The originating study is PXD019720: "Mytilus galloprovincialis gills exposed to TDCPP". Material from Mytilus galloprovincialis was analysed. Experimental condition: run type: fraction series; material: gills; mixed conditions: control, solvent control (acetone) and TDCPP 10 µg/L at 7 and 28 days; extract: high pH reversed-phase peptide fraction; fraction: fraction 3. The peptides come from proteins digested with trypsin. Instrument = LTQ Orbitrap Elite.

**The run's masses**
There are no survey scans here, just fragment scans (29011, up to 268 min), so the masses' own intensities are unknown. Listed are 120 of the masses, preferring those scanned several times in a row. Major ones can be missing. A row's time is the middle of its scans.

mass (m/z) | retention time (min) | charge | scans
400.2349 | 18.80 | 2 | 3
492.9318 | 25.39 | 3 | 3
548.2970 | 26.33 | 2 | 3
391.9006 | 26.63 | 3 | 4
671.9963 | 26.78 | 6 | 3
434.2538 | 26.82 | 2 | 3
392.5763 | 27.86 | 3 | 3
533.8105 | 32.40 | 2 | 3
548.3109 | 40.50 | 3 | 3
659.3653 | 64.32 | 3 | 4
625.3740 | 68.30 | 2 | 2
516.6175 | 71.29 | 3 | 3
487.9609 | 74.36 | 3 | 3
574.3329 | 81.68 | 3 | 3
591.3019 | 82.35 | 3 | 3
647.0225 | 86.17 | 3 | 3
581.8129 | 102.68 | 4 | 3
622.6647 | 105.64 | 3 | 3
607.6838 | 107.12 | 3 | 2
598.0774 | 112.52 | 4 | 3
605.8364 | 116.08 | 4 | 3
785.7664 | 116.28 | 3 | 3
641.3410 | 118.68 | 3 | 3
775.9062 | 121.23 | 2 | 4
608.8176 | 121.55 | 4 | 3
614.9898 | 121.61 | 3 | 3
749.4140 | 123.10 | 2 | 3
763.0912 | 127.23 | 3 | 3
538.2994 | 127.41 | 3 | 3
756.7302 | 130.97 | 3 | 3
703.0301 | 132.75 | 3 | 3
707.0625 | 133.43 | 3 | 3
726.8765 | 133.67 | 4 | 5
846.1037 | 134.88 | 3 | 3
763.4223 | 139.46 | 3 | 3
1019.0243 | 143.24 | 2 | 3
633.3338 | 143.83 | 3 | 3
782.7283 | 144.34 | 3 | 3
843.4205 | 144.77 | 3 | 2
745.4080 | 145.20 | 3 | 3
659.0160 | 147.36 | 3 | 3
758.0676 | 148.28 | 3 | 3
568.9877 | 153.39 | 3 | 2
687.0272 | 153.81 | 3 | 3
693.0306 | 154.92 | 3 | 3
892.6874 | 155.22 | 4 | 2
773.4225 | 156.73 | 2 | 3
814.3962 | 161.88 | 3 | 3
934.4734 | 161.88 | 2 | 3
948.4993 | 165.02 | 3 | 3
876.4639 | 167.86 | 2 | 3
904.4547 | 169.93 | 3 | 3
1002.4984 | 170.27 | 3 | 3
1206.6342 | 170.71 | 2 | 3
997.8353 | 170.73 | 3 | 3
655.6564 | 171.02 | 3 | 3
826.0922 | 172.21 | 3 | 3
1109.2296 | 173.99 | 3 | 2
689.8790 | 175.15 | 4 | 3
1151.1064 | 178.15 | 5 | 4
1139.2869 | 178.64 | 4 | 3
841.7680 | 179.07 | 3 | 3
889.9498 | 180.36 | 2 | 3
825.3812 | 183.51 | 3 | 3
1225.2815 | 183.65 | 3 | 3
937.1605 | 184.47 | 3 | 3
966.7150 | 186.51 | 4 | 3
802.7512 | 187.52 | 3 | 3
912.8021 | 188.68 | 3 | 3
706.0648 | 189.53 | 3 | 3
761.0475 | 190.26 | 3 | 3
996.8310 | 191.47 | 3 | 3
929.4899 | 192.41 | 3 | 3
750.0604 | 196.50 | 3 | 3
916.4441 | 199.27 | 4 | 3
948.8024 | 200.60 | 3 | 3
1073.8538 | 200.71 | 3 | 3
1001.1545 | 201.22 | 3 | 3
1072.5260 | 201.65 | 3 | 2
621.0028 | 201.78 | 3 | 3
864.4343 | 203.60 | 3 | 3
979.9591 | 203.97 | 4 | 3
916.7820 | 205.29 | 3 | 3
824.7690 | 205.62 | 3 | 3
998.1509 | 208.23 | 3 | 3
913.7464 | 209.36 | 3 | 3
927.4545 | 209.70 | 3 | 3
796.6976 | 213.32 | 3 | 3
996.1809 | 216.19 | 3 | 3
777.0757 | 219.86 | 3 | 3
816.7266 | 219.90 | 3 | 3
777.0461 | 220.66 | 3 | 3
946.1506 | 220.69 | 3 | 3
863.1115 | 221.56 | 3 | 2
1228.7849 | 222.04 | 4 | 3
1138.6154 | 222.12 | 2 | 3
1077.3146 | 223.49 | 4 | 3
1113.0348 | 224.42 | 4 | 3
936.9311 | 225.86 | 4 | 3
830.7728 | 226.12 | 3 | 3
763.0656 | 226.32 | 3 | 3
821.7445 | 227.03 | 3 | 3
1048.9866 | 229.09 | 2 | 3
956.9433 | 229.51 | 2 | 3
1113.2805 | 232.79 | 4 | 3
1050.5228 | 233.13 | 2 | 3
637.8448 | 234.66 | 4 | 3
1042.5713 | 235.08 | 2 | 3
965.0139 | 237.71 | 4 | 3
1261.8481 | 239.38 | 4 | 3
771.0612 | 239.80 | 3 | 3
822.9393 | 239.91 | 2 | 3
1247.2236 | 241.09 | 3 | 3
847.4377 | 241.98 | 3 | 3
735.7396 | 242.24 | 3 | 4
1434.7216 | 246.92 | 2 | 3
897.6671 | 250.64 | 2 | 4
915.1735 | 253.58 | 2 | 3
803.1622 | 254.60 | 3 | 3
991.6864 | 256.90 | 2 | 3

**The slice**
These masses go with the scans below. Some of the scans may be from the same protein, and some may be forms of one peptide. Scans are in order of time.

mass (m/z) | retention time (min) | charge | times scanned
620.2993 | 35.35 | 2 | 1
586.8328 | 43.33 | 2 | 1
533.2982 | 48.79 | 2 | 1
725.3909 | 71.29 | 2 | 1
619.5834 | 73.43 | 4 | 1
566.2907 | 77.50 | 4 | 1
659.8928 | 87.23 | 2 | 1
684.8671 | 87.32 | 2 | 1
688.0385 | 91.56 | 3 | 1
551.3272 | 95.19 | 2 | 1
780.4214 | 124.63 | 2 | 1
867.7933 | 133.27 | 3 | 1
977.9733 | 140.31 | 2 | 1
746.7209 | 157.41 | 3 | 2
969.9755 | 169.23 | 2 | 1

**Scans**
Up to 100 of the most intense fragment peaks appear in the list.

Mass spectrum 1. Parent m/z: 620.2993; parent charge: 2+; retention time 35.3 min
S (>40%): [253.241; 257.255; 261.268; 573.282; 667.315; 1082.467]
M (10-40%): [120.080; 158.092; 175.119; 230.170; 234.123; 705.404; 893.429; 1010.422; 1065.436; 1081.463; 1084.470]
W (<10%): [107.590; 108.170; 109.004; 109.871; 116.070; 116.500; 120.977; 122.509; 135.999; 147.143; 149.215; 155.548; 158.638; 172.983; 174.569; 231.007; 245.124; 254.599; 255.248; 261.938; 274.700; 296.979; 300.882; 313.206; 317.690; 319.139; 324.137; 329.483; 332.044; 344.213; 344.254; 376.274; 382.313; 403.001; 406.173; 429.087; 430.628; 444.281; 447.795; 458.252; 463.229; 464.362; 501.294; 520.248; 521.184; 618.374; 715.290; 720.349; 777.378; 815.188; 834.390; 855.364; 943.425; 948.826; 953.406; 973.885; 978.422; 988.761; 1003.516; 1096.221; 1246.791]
Matches:
1. (tmt)-GGNDFGGSGSR, 0.99
From: Nucleolin (MGAL_10B010794, A0A8B6CDF0)
Peak labels: imm F at 120.080; y1-17 at 158.092; y1 at 175.119; whole tag at 230.170; y2-17 at 245.124; b2 at 344.213; b3 at 458.252; y5 at 463.229; y6 at 520.248; b4 at 573.282; y7 at 667.315; b5 at 720.349; b6 at 777.378; b7 at 834.390; y10 at 953.406

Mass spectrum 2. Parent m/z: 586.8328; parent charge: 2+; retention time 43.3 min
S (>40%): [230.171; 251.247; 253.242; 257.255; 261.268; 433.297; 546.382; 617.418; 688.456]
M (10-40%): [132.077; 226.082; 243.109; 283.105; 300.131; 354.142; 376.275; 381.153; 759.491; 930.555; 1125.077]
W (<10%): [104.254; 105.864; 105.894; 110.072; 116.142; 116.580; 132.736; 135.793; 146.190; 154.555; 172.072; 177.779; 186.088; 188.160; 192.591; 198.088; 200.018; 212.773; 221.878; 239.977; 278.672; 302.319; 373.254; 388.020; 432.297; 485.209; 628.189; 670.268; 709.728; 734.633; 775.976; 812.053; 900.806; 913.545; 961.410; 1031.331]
Matches:
1. NQGNAAALGK(tmt), 0.99
From: Nucleolin (MGAL_10B010794, A0A8B6CDF0)
Peak labels: b2-17 at 226.082; whole tag at 230.171; b2 at 243.109; b3-17 at 283.105; b3 at 300.131; y1 at 376.275; y2 at 433.297; b5 at 485.209; y3 at 546.382; y4 at 617.418; y5 at 688.456; y6 at 759.491; y8 at 930.555

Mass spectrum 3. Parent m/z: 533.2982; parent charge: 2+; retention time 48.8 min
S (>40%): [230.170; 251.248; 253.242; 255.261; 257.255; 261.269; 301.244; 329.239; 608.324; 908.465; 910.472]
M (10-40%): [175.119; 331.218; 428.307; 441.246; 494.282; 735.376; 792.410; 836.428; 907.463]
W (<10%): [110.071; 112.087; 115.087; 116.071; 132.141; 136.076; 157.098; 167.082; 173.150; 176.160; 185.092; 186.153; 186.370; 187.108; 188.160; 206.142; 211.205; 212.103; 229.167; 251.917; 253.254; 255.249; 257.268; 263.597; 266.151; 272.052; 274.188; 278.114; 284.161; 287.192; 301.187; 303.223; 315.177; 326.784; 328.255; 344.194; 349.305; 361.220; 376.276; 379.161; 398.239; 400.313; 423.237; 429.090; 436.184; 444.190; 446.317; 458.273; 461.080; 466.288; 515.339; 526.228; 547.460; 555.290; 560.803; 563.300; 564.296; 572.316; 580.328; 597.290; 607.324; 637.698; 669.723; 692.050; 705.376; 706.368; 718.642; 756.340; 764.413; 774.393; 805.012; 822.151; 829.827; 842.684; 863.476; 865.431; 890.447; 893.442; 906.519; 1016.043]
Matches:
1. (tmt)-TYNPSVR, 0.99
From: Cilia- and flagella-associated protein 161 (MGAL_10B009340, A0A8B6F3H7)
Peak labels: imm R-17 at 112.087; imm Y at 136.076; y1 at 175.119; whole tag at 230.170; PSV-18 internal at 266.151; y2 at 274.188; PSV internal at 284.161; a1 at 303.223; b1 at 331.218; y3-17 at 344.194; y3 at 361.220; y4-17 at 441.246; y4 at 458.273; a2 at 466.288; b2 at 494.282; y5-17 at 555.290; y5 at 572.316; a3 at 580.328; b3 at 608.324; b4 at 705.376; y6 at 735.376; a5 at 764.413; b5-18 at 774.393; b5 at 792.410

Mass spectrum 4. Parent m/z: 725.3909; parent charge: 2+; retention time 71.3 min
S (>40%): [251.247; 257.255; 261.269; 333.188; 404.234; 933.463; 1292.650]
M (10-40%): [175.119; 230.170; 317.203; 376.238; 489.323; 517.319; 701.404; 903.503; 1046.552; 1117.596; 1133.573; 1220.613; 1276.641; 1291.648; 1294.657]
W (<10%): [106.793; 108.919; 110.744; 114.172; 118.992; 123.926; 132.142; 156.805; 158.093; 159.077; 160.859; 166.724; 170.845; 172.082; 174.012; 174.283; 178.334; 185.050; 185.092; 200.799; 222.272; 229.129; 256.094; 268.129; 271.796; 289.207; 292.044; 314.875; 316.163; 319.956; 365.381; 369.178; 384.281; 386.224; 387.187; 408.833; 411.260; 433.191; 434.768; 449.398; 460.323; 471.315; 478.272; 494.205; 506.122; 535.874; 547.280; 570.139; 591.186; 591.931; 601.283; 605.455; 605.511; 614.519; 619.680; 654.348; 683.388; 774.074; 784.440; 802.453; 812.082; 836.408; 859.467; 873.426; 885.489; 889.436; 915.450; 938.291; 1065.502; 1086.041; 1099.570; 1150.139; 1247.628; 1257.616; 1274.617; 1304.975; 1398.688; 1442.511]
Matches:
1. (tmt)-SSLPSTTVDSAR, 0.99
From: 26S proteasome non-ATPase regulatory subunit 2 (MGAL_10B074769, A0A8B6HPY9)
Peak labels: y1-17 at 158.093; SA internal at 159.077; y1 at 175.119; PS internal at 185.092; y2-17 at 229.129; whole tag at 230.170; a1 at 289.207; y3-17 at 316.163; b1 at 317.203; y3 at 333.188; a2 at 376.238; b2-18 at 386.224; PSTT internal at 387.187; b2 at 404.234; a3 at 489.323; b3 at 517.319; y5 at 547.280; PSTTVD internal at 601.283; b5-18 at 683.388; b5 at 701.404; b6-18 at 784.440; b6 at 802.453; y8 at 836.408; b7-18 at 885.489; b7 at 903.503; y9-18 at 915.450; y9 at 933.463; y10 at 1046.552; b9 at 1117.596; y11 at 1133.573

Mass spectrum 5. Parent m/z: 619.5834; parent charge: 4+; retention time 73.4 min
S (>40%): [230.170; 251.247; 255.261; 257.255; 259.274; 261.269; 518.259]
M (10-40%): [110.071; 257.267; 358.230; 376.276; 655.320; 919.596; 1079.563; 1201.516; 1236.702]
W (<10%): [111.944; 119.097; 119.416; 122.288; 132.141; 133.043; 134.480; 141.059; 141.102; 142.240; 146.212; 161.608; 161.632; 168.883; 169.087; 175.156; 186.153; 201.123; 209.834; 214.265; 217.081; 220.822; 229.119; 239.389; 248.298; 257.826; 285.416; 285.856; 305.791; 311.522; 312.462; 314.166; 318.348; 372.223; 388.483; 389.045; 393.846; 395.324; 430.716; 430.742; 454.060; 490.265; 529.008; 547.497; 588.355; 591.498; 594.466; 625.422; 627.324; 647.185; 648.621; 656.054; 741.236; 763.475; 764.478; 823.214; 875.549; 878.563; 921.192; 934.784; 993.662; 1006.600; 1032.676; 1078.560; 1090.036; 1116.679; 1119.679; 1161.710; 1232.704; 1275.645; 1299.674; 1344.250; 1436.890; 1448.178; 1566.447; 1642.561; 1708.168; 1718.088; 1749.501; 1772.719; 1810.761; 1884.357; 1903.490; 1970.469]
Matches:
1. (tmt)-QC(cam)HTDNTDIEIGEK(tmt)K(tmt), 0.99
From: Nucleolin (MGAL_10B010794, A0A8B6CDF0)
Peak labels: imm H at 110.071; imm C(cam) at 133.043; whole tag at 230.170; b1 at 358.230; y1 at 376.276; a2 at 490.265; b2 at 518.259; a3 at 627.324; b3 at 655.320; y4 at 919.596; y5 at 1032.676; y6 at 1161.710; b8 at 1201.516

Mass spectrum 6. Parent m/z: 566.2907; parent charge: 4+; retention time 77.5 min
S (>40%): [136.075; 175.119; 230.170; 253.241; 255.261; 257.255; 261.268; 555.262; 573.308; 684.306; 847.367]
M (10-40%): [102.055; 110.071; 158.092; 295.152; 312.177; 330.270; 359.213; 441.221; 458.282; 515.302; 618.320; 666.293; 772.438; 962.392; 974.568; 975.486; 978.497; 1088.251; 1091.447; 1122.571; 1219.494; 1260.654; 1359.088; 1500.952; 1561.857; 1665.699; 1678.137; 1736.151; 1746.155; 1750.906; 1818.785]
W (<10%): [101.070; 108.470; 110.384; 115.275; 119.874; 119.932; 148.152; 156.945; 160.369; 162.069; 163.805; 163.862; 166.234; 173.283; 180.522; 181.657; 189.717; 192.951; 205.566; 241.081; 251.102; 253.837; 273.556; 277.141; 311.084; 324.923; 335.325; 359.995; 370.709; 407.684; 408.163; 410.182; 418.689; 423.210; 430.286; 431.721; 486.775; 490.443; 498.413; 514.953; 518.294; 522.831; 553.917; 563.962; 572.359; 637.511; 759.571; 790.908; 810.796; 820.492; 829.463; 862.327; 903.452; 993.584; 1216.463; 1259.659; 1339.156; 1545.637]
Matches:
1. (tmt)-EVDK(tmt)IQEDYENEHR, 0.99
From: Tropomyosin (MGAL_10B038529, A0A8B6F512)
Peak labels: imm Q at 101.070; imm E at 102.055; imm H at 110.071; imm Y at 136.075; y1-17 at 158.092; y1 at 175.119; whole tag at 230.170; y2-17 at 295.152; y2 at 312.177; b1 at 359.213; y3-18 at 423.210; a2 at 430.286; y3 at 441.221; b2 at 458.282; y4 at 555.262; VDK(tmt) internal at 572.359; b3 at 573.308; y5-18 at 666.293; y5 at 684.306; y6 at 847.367; y7 at 962.392; y8 at 1091.447; y9 at 1219.494

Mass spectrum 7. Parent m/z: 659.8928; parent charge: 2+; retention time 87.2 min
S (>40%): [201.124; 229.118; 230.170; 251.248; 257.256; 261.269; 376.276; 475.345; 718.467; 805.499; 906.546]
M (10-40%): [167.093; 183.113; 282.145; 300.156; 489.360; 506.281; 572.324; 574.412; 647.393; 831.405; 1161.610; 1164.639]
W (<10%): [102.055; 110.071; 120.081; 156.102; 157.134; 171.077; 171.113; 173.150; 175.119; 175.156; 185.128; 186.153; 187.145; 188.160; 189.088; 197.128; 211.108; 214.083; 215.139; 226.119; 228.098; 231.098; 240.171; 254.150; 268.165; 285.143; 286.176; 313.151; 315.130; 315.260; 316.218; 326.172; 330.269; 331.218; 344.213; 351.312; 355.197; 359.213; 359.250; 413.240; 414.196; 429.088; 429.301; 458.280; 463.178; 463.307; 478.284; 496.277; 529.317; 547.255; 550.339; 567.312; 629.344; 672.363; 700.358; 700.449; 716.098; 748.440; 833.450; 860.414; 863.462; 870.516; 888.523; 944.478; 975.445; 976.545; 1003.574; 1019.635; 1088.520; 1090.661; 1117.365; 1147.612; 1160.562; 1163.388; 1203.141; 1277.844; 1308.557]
Matches:
1. EVALTSGSVVK(tmt), 0.99
From: Putative C1q domain containing protein MgC1q8 (MgC1q8, F0V445)
Peak labels: a1 at 102.055; AL-28 internal at 157.134; TS-18 internal at 171.077; VA internal at 171.113; AL internal at 185.128; LT-28 internal at 187.145; TS internal at 189.088; LT-18 internal at 197.128; a2 at 201.124; b2-18 at 211.108; LT internal at 215.139; b2 at 229.118; whole tag at 230.170; ALT-18 internal at 268.165; b3-18 at 282.145; ALT internal at 286.176; b3 at 300.156; y1-17 at 359.250; y1 at 376.276; b4 at 413.240; y2 at 475.345; b5-18 at 496.277; y3 at 574.412; y5 at 718.467; y6 at 805.499; y7 at 906.546; y8 at 1019.635; y9 at 1090.661

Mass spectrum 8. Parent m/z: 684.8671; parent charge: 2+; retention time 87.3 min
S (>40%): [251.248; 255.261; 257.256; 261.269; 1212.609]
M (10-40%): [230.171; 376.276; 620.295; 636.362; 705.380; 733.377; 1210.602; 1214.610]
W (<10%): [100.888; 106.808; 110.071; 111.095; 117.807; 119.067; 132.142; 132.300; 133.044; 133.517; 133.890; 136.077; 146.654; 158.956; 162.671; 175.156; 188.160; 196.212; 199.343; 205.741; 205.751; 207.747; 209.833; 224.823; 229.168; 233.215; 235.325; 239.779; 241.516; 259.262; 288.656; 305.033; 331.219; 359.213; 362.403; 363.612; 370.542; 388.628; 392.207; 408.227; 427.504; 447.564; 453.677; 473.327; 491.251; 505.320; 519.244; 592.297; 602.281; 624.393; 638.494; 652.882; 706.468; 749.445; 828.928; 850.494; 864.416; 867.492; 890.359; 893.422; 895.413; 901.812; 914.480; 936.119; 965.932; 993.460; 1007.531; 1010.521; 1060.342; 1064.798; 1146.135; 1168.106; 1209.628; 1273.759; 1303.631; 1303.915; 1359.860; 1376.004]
Matches:
1. (tmt)-EC(cam)TIMEK(tmt), 0.99
From: PHD finger-like domain-containing protein 5A (MGAL_10B052973, A0A8B6FLK5)
Peak labels: imm C(cam) at 133.044; whole tag at 230.171; a1 at 331.219; b1 at 359.213; y1 at 376.276; a2 at 491.251; y2 at 505.320; b2 at 519.244; a3 at 592.297; b3-18 at 602.281; b3 at 620.295; y3 at 636.362; a4 at 705.380; b4 at 733.377; y4 at 749.445; y5 at 850.494; b5 at 864.416; b6 at 993.460; y6 at 1010.521

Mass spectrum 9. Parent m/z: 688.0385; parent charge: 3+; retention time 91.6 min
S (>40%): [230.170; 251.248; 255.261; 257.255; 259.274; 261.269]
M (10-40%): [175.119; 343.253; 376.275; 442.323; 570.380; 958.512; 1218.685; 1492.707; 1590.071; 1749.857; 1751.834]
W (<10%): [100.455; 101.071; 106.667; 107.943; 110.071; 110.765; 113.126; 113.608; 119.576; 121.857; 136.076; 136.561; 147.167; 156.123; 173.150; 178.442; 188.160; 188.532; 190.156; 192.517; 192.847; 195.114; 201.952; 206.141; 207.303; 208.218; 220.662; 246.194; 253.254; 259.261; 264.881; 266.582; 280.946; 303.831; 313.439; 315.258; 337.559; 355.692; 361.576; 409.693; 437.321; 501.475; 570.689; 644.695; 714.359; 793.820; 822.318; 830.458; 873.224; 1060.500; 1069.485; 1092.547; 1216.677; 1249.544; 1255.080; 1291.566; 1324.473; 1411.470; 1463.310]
Matches:
1. (tmt)-LVQMEQEQAEK(tmt)DR, 0.90
From: IQ motif and ankyrin repeat domain-containing protein (MGAL_10B043420, A0A8B6H5N0)
Peak labels: imm Q at 101.071; y1 at 175.119; whole tag at 230.170; a1 at 315.258; b1 at 343.253; b2 at 442.323; b3 at 570.380; b5 at 830.458; b6 at 958.512; y10 at 1492.707

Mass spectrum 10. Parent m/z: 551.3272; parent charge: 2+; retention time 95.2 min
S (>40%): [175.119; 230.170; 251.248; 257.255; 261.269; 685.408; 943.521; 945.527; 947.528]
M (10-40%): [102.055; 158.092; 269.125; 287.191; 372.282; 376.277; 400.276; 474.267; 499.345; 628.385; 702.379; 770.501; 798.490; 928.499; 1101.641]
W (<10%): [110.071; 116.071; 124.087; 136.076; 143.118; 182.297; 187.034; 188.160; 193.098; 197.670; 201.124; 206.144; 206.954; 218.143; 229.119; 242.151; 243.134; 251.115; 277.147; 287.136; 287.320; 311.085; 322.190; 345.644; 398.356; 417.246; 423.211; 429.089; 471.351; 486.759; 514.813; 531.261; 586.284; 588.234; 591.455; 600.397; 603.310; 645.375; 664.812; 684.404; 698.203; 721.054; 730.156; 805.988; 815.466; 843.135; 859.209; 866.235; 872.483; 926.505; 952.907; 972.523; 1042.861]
Matches:
1. (tmt)-GLVEGLER, 0.99
From: Katanin p60 ATPase-containing subunit A1 (MGAL_10B073171, A0A8B6DI49)
Peak labels: imm E at 102.055; y1-17 at 158.092; y1 at 175.119; whole tag at 230.170; y2-17 at 287.136; b1 at 287.191; a2 at 372.282; b2 at 400.276; y3 at 417.246; a3 at 471.351; y4 at 474.267; b3 at 499.345; y5-17 at 586.284; y5 at 603.310; b4 at 628.385; b5 at 685.408; y6 at 702.379; a6 at 770.501; b6 at 798.490; y7 at 815.466; precursor at 1101.641

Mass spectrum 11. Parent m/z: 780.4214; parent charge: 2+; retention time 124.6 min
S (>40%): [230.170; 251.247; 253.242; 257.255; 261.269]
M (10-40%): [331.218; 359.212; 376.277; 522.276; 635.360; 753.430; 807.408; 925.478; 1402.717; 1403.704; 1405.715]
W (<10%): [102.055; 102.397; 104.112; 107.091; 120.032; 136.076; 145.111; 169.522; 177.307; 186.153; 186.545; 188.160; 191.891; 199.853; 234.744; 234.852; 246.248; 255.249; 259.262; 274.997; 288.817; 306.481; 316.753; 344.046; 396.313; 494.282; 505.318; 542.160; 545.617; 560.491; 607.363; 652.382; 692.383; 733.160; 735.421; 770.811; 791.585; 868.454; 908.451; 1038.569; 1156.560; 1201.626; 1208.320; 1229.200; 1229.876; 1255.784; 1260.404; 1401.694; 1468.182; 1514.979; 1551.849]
Matches:
1. (tmt)-EYLGDTFEK(tmt), 0.99
From: Solute carrier family 66 member 2 (MGAL_10B059205, A0A8B6E042)
Peak labels: imm E at 102.055; imm Y at 136.076; whole tag at 230.170; a1 at 331.218; b1 at 359.212; y1 at 376.277; a2 at 494.282; y2 at 505.318; b2 at 522.276; a3 at 607.363; b3 at 635.360; y3 at 652.382; b4 at 692.383; y4-18 at 735.421; y4 at 753.430; b5 at 807.408; y5 at 868.454; b6 at 908.451; y6 at 925.478; y7 at 1038.569; y8 at 1201.626

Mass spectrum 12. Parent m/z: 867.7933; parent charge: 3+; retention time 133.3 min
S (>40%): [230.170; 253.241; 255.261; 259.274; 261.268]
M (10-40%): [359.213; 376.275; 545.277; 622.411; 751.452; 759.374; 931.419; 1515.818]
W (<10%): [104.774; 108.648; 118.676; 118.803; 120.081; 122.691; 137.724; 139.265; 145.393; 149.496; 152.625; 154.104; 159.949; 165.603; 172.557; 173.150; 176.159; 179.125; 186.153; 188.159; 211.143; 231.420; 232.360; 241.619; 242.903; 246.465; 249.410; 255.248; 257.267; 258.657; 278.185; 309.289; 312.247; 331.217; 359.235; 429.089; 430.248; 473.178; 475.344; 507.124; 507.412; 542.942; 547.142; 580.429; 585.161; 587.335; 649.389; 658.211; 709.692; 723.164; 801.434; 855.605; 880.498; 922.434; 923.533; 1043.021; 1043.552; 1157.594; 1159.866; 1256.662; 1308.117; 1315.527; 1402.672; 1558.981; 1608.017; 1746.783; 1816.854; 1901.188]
Matches:
1. (tmt)-EADVDGDGK(tmt)VNYEEFVK(tmt), 0.99
From: EF-hand domain-containing protein (MGAL_10B084321, A0A8B6H0L0)
Peak labels: imm F at 120.081; whole tag at 230.170; a1 at 331.217; b1 at 359.213; y1 at 376.275; b2 at 430.248; y2 at 475.344; b3 at 545.277; GDGK(tmt) internal at 587.335; y3 at 622.411; y4 at 751.452; b5 at 759.374; y5 at 880.498; b7 at 931.419; y6 at 1043.552; y7 at 1157.594; y8 at 1256.662

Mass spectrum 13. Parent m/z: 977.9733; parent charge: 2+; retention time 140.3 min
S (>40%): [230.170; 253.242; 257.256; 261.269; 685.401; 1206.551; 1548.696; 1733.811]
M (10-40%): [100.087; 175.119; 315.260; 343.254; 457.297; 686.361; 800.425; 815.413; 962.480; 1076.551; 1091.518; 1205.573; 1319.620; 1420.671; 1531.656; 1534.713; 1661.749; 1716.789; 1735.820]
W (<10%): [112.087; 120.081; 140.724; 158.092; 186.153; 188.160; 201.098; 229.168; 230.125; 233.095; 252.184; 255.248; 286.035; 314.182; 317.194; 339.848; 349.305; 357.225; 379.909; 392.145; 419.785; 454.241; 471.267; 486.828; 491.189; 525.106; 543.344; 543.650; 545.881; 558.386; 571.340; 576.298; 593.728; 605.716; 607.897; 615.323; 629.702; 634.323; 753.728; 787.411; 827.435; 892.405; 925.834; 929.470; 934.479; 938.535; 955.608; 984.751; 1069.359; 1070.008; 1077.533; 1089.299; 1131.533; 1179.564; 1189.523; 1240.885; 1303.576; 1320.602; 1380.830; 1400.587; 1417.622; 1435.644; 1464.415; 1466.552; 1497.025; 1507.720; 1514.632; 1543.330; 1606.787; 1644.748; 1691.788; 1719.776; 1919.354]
Matches:
1. (tmt)-INNDEFEDLTNVM(ox)R, 0.99
From: Putative C1q domain containing protein MgC1q8 (MgC1q8, F0V445)
Peak labels: imm R-17 at 112.087; imm F at 120.081; y1-17 at 158.092; y1 at 175.119; whole tag at 230.170; a1 at 315.260; b1 at 343.254; y3-64 at 357.225; DEF internal at 392.145; b2 at 457.297; y4-64 at 471.267; a3 at 543.344; b3 at 571.340; y6-64 at 685.401; b4 at 686.361; a5 at 787.411; y7-64 at 800.425; b5 at 815.413; y8-64 at 929.470; a6 at 934.479; b6 at 962.480; b7 at 1091.518; b8-17 at 1189.523; y10-64 at 1205.573; b8 at 1206.551; b9 at 1319.620; y11-64 at 1320.602; b10 at 1420.671; b11 at 1534.713; y13-64 at 1548.696

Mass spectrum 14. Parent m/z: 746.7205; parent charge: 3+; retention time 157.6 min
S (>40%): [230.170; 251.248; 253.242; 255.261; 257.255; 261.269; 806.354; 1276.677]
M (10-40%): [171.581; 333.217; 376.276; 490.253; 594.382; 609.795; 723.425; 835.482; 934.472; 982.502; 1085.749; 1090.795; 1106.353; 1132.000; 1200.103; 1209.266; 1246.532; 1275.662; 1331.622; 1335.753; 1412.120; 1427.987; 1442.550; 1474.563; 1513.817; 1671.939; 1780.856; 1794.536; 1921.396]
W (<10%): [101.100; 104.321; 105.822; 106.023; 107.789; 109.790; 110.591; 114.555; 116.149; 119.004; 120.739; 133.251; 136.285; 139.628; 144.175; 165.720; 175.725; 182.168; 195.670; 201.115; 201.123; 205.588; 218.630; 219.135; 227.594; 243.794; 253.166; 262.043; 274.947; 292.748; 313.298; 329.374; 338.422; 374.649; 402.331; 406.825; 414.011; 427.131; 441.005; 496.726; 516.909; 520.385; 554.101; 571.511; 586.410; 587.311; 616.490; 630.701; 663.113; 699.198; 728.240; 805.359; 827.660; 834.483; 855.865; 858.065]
Matches:
1. (tmt)-MENSDPVEDLREAFK(tmt), 0.99
From: EF-hand domain-containing protein (MGAL_10B084321, A0A8B6H0L0)
Peak labels: whole tag at 230.170; a1 at 333.217; y1 at 376.276; b2 at 490.253; y3 at 594.382; y4 at 723.425; b5 at 806.354; y9 at 1335.753

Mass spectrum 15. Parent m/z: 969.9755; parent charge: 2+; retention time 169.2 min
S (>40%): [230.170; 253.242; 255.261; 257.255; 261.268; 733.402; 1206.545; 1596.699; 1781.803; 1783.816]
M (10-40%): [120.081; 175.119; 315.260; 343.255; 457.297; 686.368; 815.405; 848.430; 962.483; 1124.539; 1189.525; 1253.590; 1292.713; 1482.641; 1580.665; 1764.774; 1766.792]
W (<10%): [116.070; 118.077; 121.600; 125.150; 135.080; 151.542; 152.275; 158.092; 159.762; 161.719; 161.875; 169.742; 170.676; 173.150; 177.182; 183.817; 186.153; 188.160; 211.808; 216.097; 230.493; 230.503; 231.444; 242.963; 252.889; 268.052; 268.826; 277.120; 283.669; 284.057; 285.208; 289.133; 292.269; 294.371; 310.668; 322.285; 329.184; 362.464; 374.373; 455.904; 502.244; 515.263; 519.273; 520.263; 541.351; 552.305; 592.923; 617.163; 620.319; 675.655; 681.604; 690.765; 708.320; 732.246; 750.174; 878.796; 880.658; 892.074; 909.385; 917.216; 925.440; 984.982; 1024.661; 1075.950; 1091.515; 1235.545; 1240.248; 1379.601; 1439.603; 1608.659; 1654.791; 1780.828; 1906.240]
Against scan 13, this peptide measures about 16.00 Da lighter. Recurring here: scan 13's b1, b2, b4, b5, b6, b7, b8 and y1.
Matches:
1. (tmt)-INNDEFEDLTNVMR, 0.99
From: Putative C1q domain containing protein MgC1q8 (MgC1q8, F0V445)
Peak labels: imm F at 120.081; y1-17 at 158.092; y1 at 175.119; whole tag at 230.170; y2-17 at 289.133; a1 at 315.260; LTN internal at 329.184; b1 at 343.255; b2 at 457.297; y4-17 at 502.244; y4 at 519.273; y5 at 620.319; b4 at 686.368; y6 at 733.402; b5 at 815.405; y7 at 848.430; b6 at 962.483; b7 at 1091.515; y9 at 1124.539; b8-17 at 1189.525; b8 at 1206.545; y10 at 1253.590; y12 at 1482.641; y13 at 1596.699

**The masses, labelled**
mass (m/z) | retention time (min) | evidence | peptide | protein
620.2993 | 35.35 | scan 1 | (tmt)-GGNDFGGSGSR | Nucleolin (A0A8B6CDF0)
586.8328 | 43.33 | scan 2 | NQGNAAALGK(tmt) | Nucleolin (A0A8B6CDF0)
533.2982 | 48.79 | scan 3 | (tmt)-TYNPSVR | Cilia- and flagella-associated protein 161 (A0A8B6F3H7)
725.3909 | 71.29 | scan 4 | (tmt)-SSLPSTTVDSAR | 26S proteasome non-ATPase regulatory subunit 2 (A0A8B6HPY9)
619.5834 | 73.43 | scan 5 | (tmt)-QC(cam)HTDNTDIEIGEK(tmt)K(tmt) | Nucleolin (A0A8B6CDF0)
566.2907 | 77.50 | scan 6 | (tmt)-EVDK(tmt)IQEDYENEHR | Tropomyosin (A0A8B6F512)
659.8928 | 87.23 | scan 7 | EVALTSGSVVK(tmt) | MgC1q8
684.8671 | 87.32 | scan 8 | (tmt)-EC(cam)TIMEK(tmt) | PHD finger-like domain-containing protein 5A (A0A8B6FLK5)
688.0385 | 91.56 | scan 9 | (tmt)-LVQMEQEQAEK(tmt)DR | IQ motif and ankyrin repeat domain-containing protein (A0A8B6H5N0)
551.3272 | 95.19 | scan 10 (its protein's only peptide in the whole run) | (tmt)-GLVEGLER | Katanin p60 ATPase-containing subunit A1 (A0A8B6DI49) (rests on one peptide)
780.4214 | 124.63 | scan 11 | (tmt)-EYLGDTFEK(tmt) | Solute carrier family 66 member 2 (A0A8B6E042)
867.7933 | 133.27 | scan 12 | (tmt)-EADVDGDGK(tmt)VNYEEFVK(tmt) | EF-hand domain-containing protein (A0A8B6H0L0)
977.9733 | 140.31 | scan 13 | (tmt)-INNDEFEDLTNVM(ox)R | MgC1q8
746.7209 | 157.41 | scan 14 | (tmt)-MENSDPVEDLREAFK(tmt) | EF-hand domain-containing protein (A0A8B6H0L0)
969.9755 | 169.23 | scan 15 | (tmt)-INNDEFEDLTNVMR | MgC1q8

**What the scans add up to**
- Scans 1, 2 and 5: 3 peptides of Nucleolin (MGAL_10B010794, A0A8B6CDF0). These scans cover residues 232-246, 528-537 and 614-624 of its 837 residues.
- Scans 7, 13 and 15: 2 peptides of Putative C1q domain containing protein MgC1q8 (MgC1q8, F0V445). These scans cover residues 48-61 and 84-94 of its 199 residues.
- Scans 12 and 14: 2 peptides of EF-hand domain-containing protein (MGAL_10B084321, A0A8B6H0L0). These scans cover residues 76-90 and 127-143 of its 150 residues.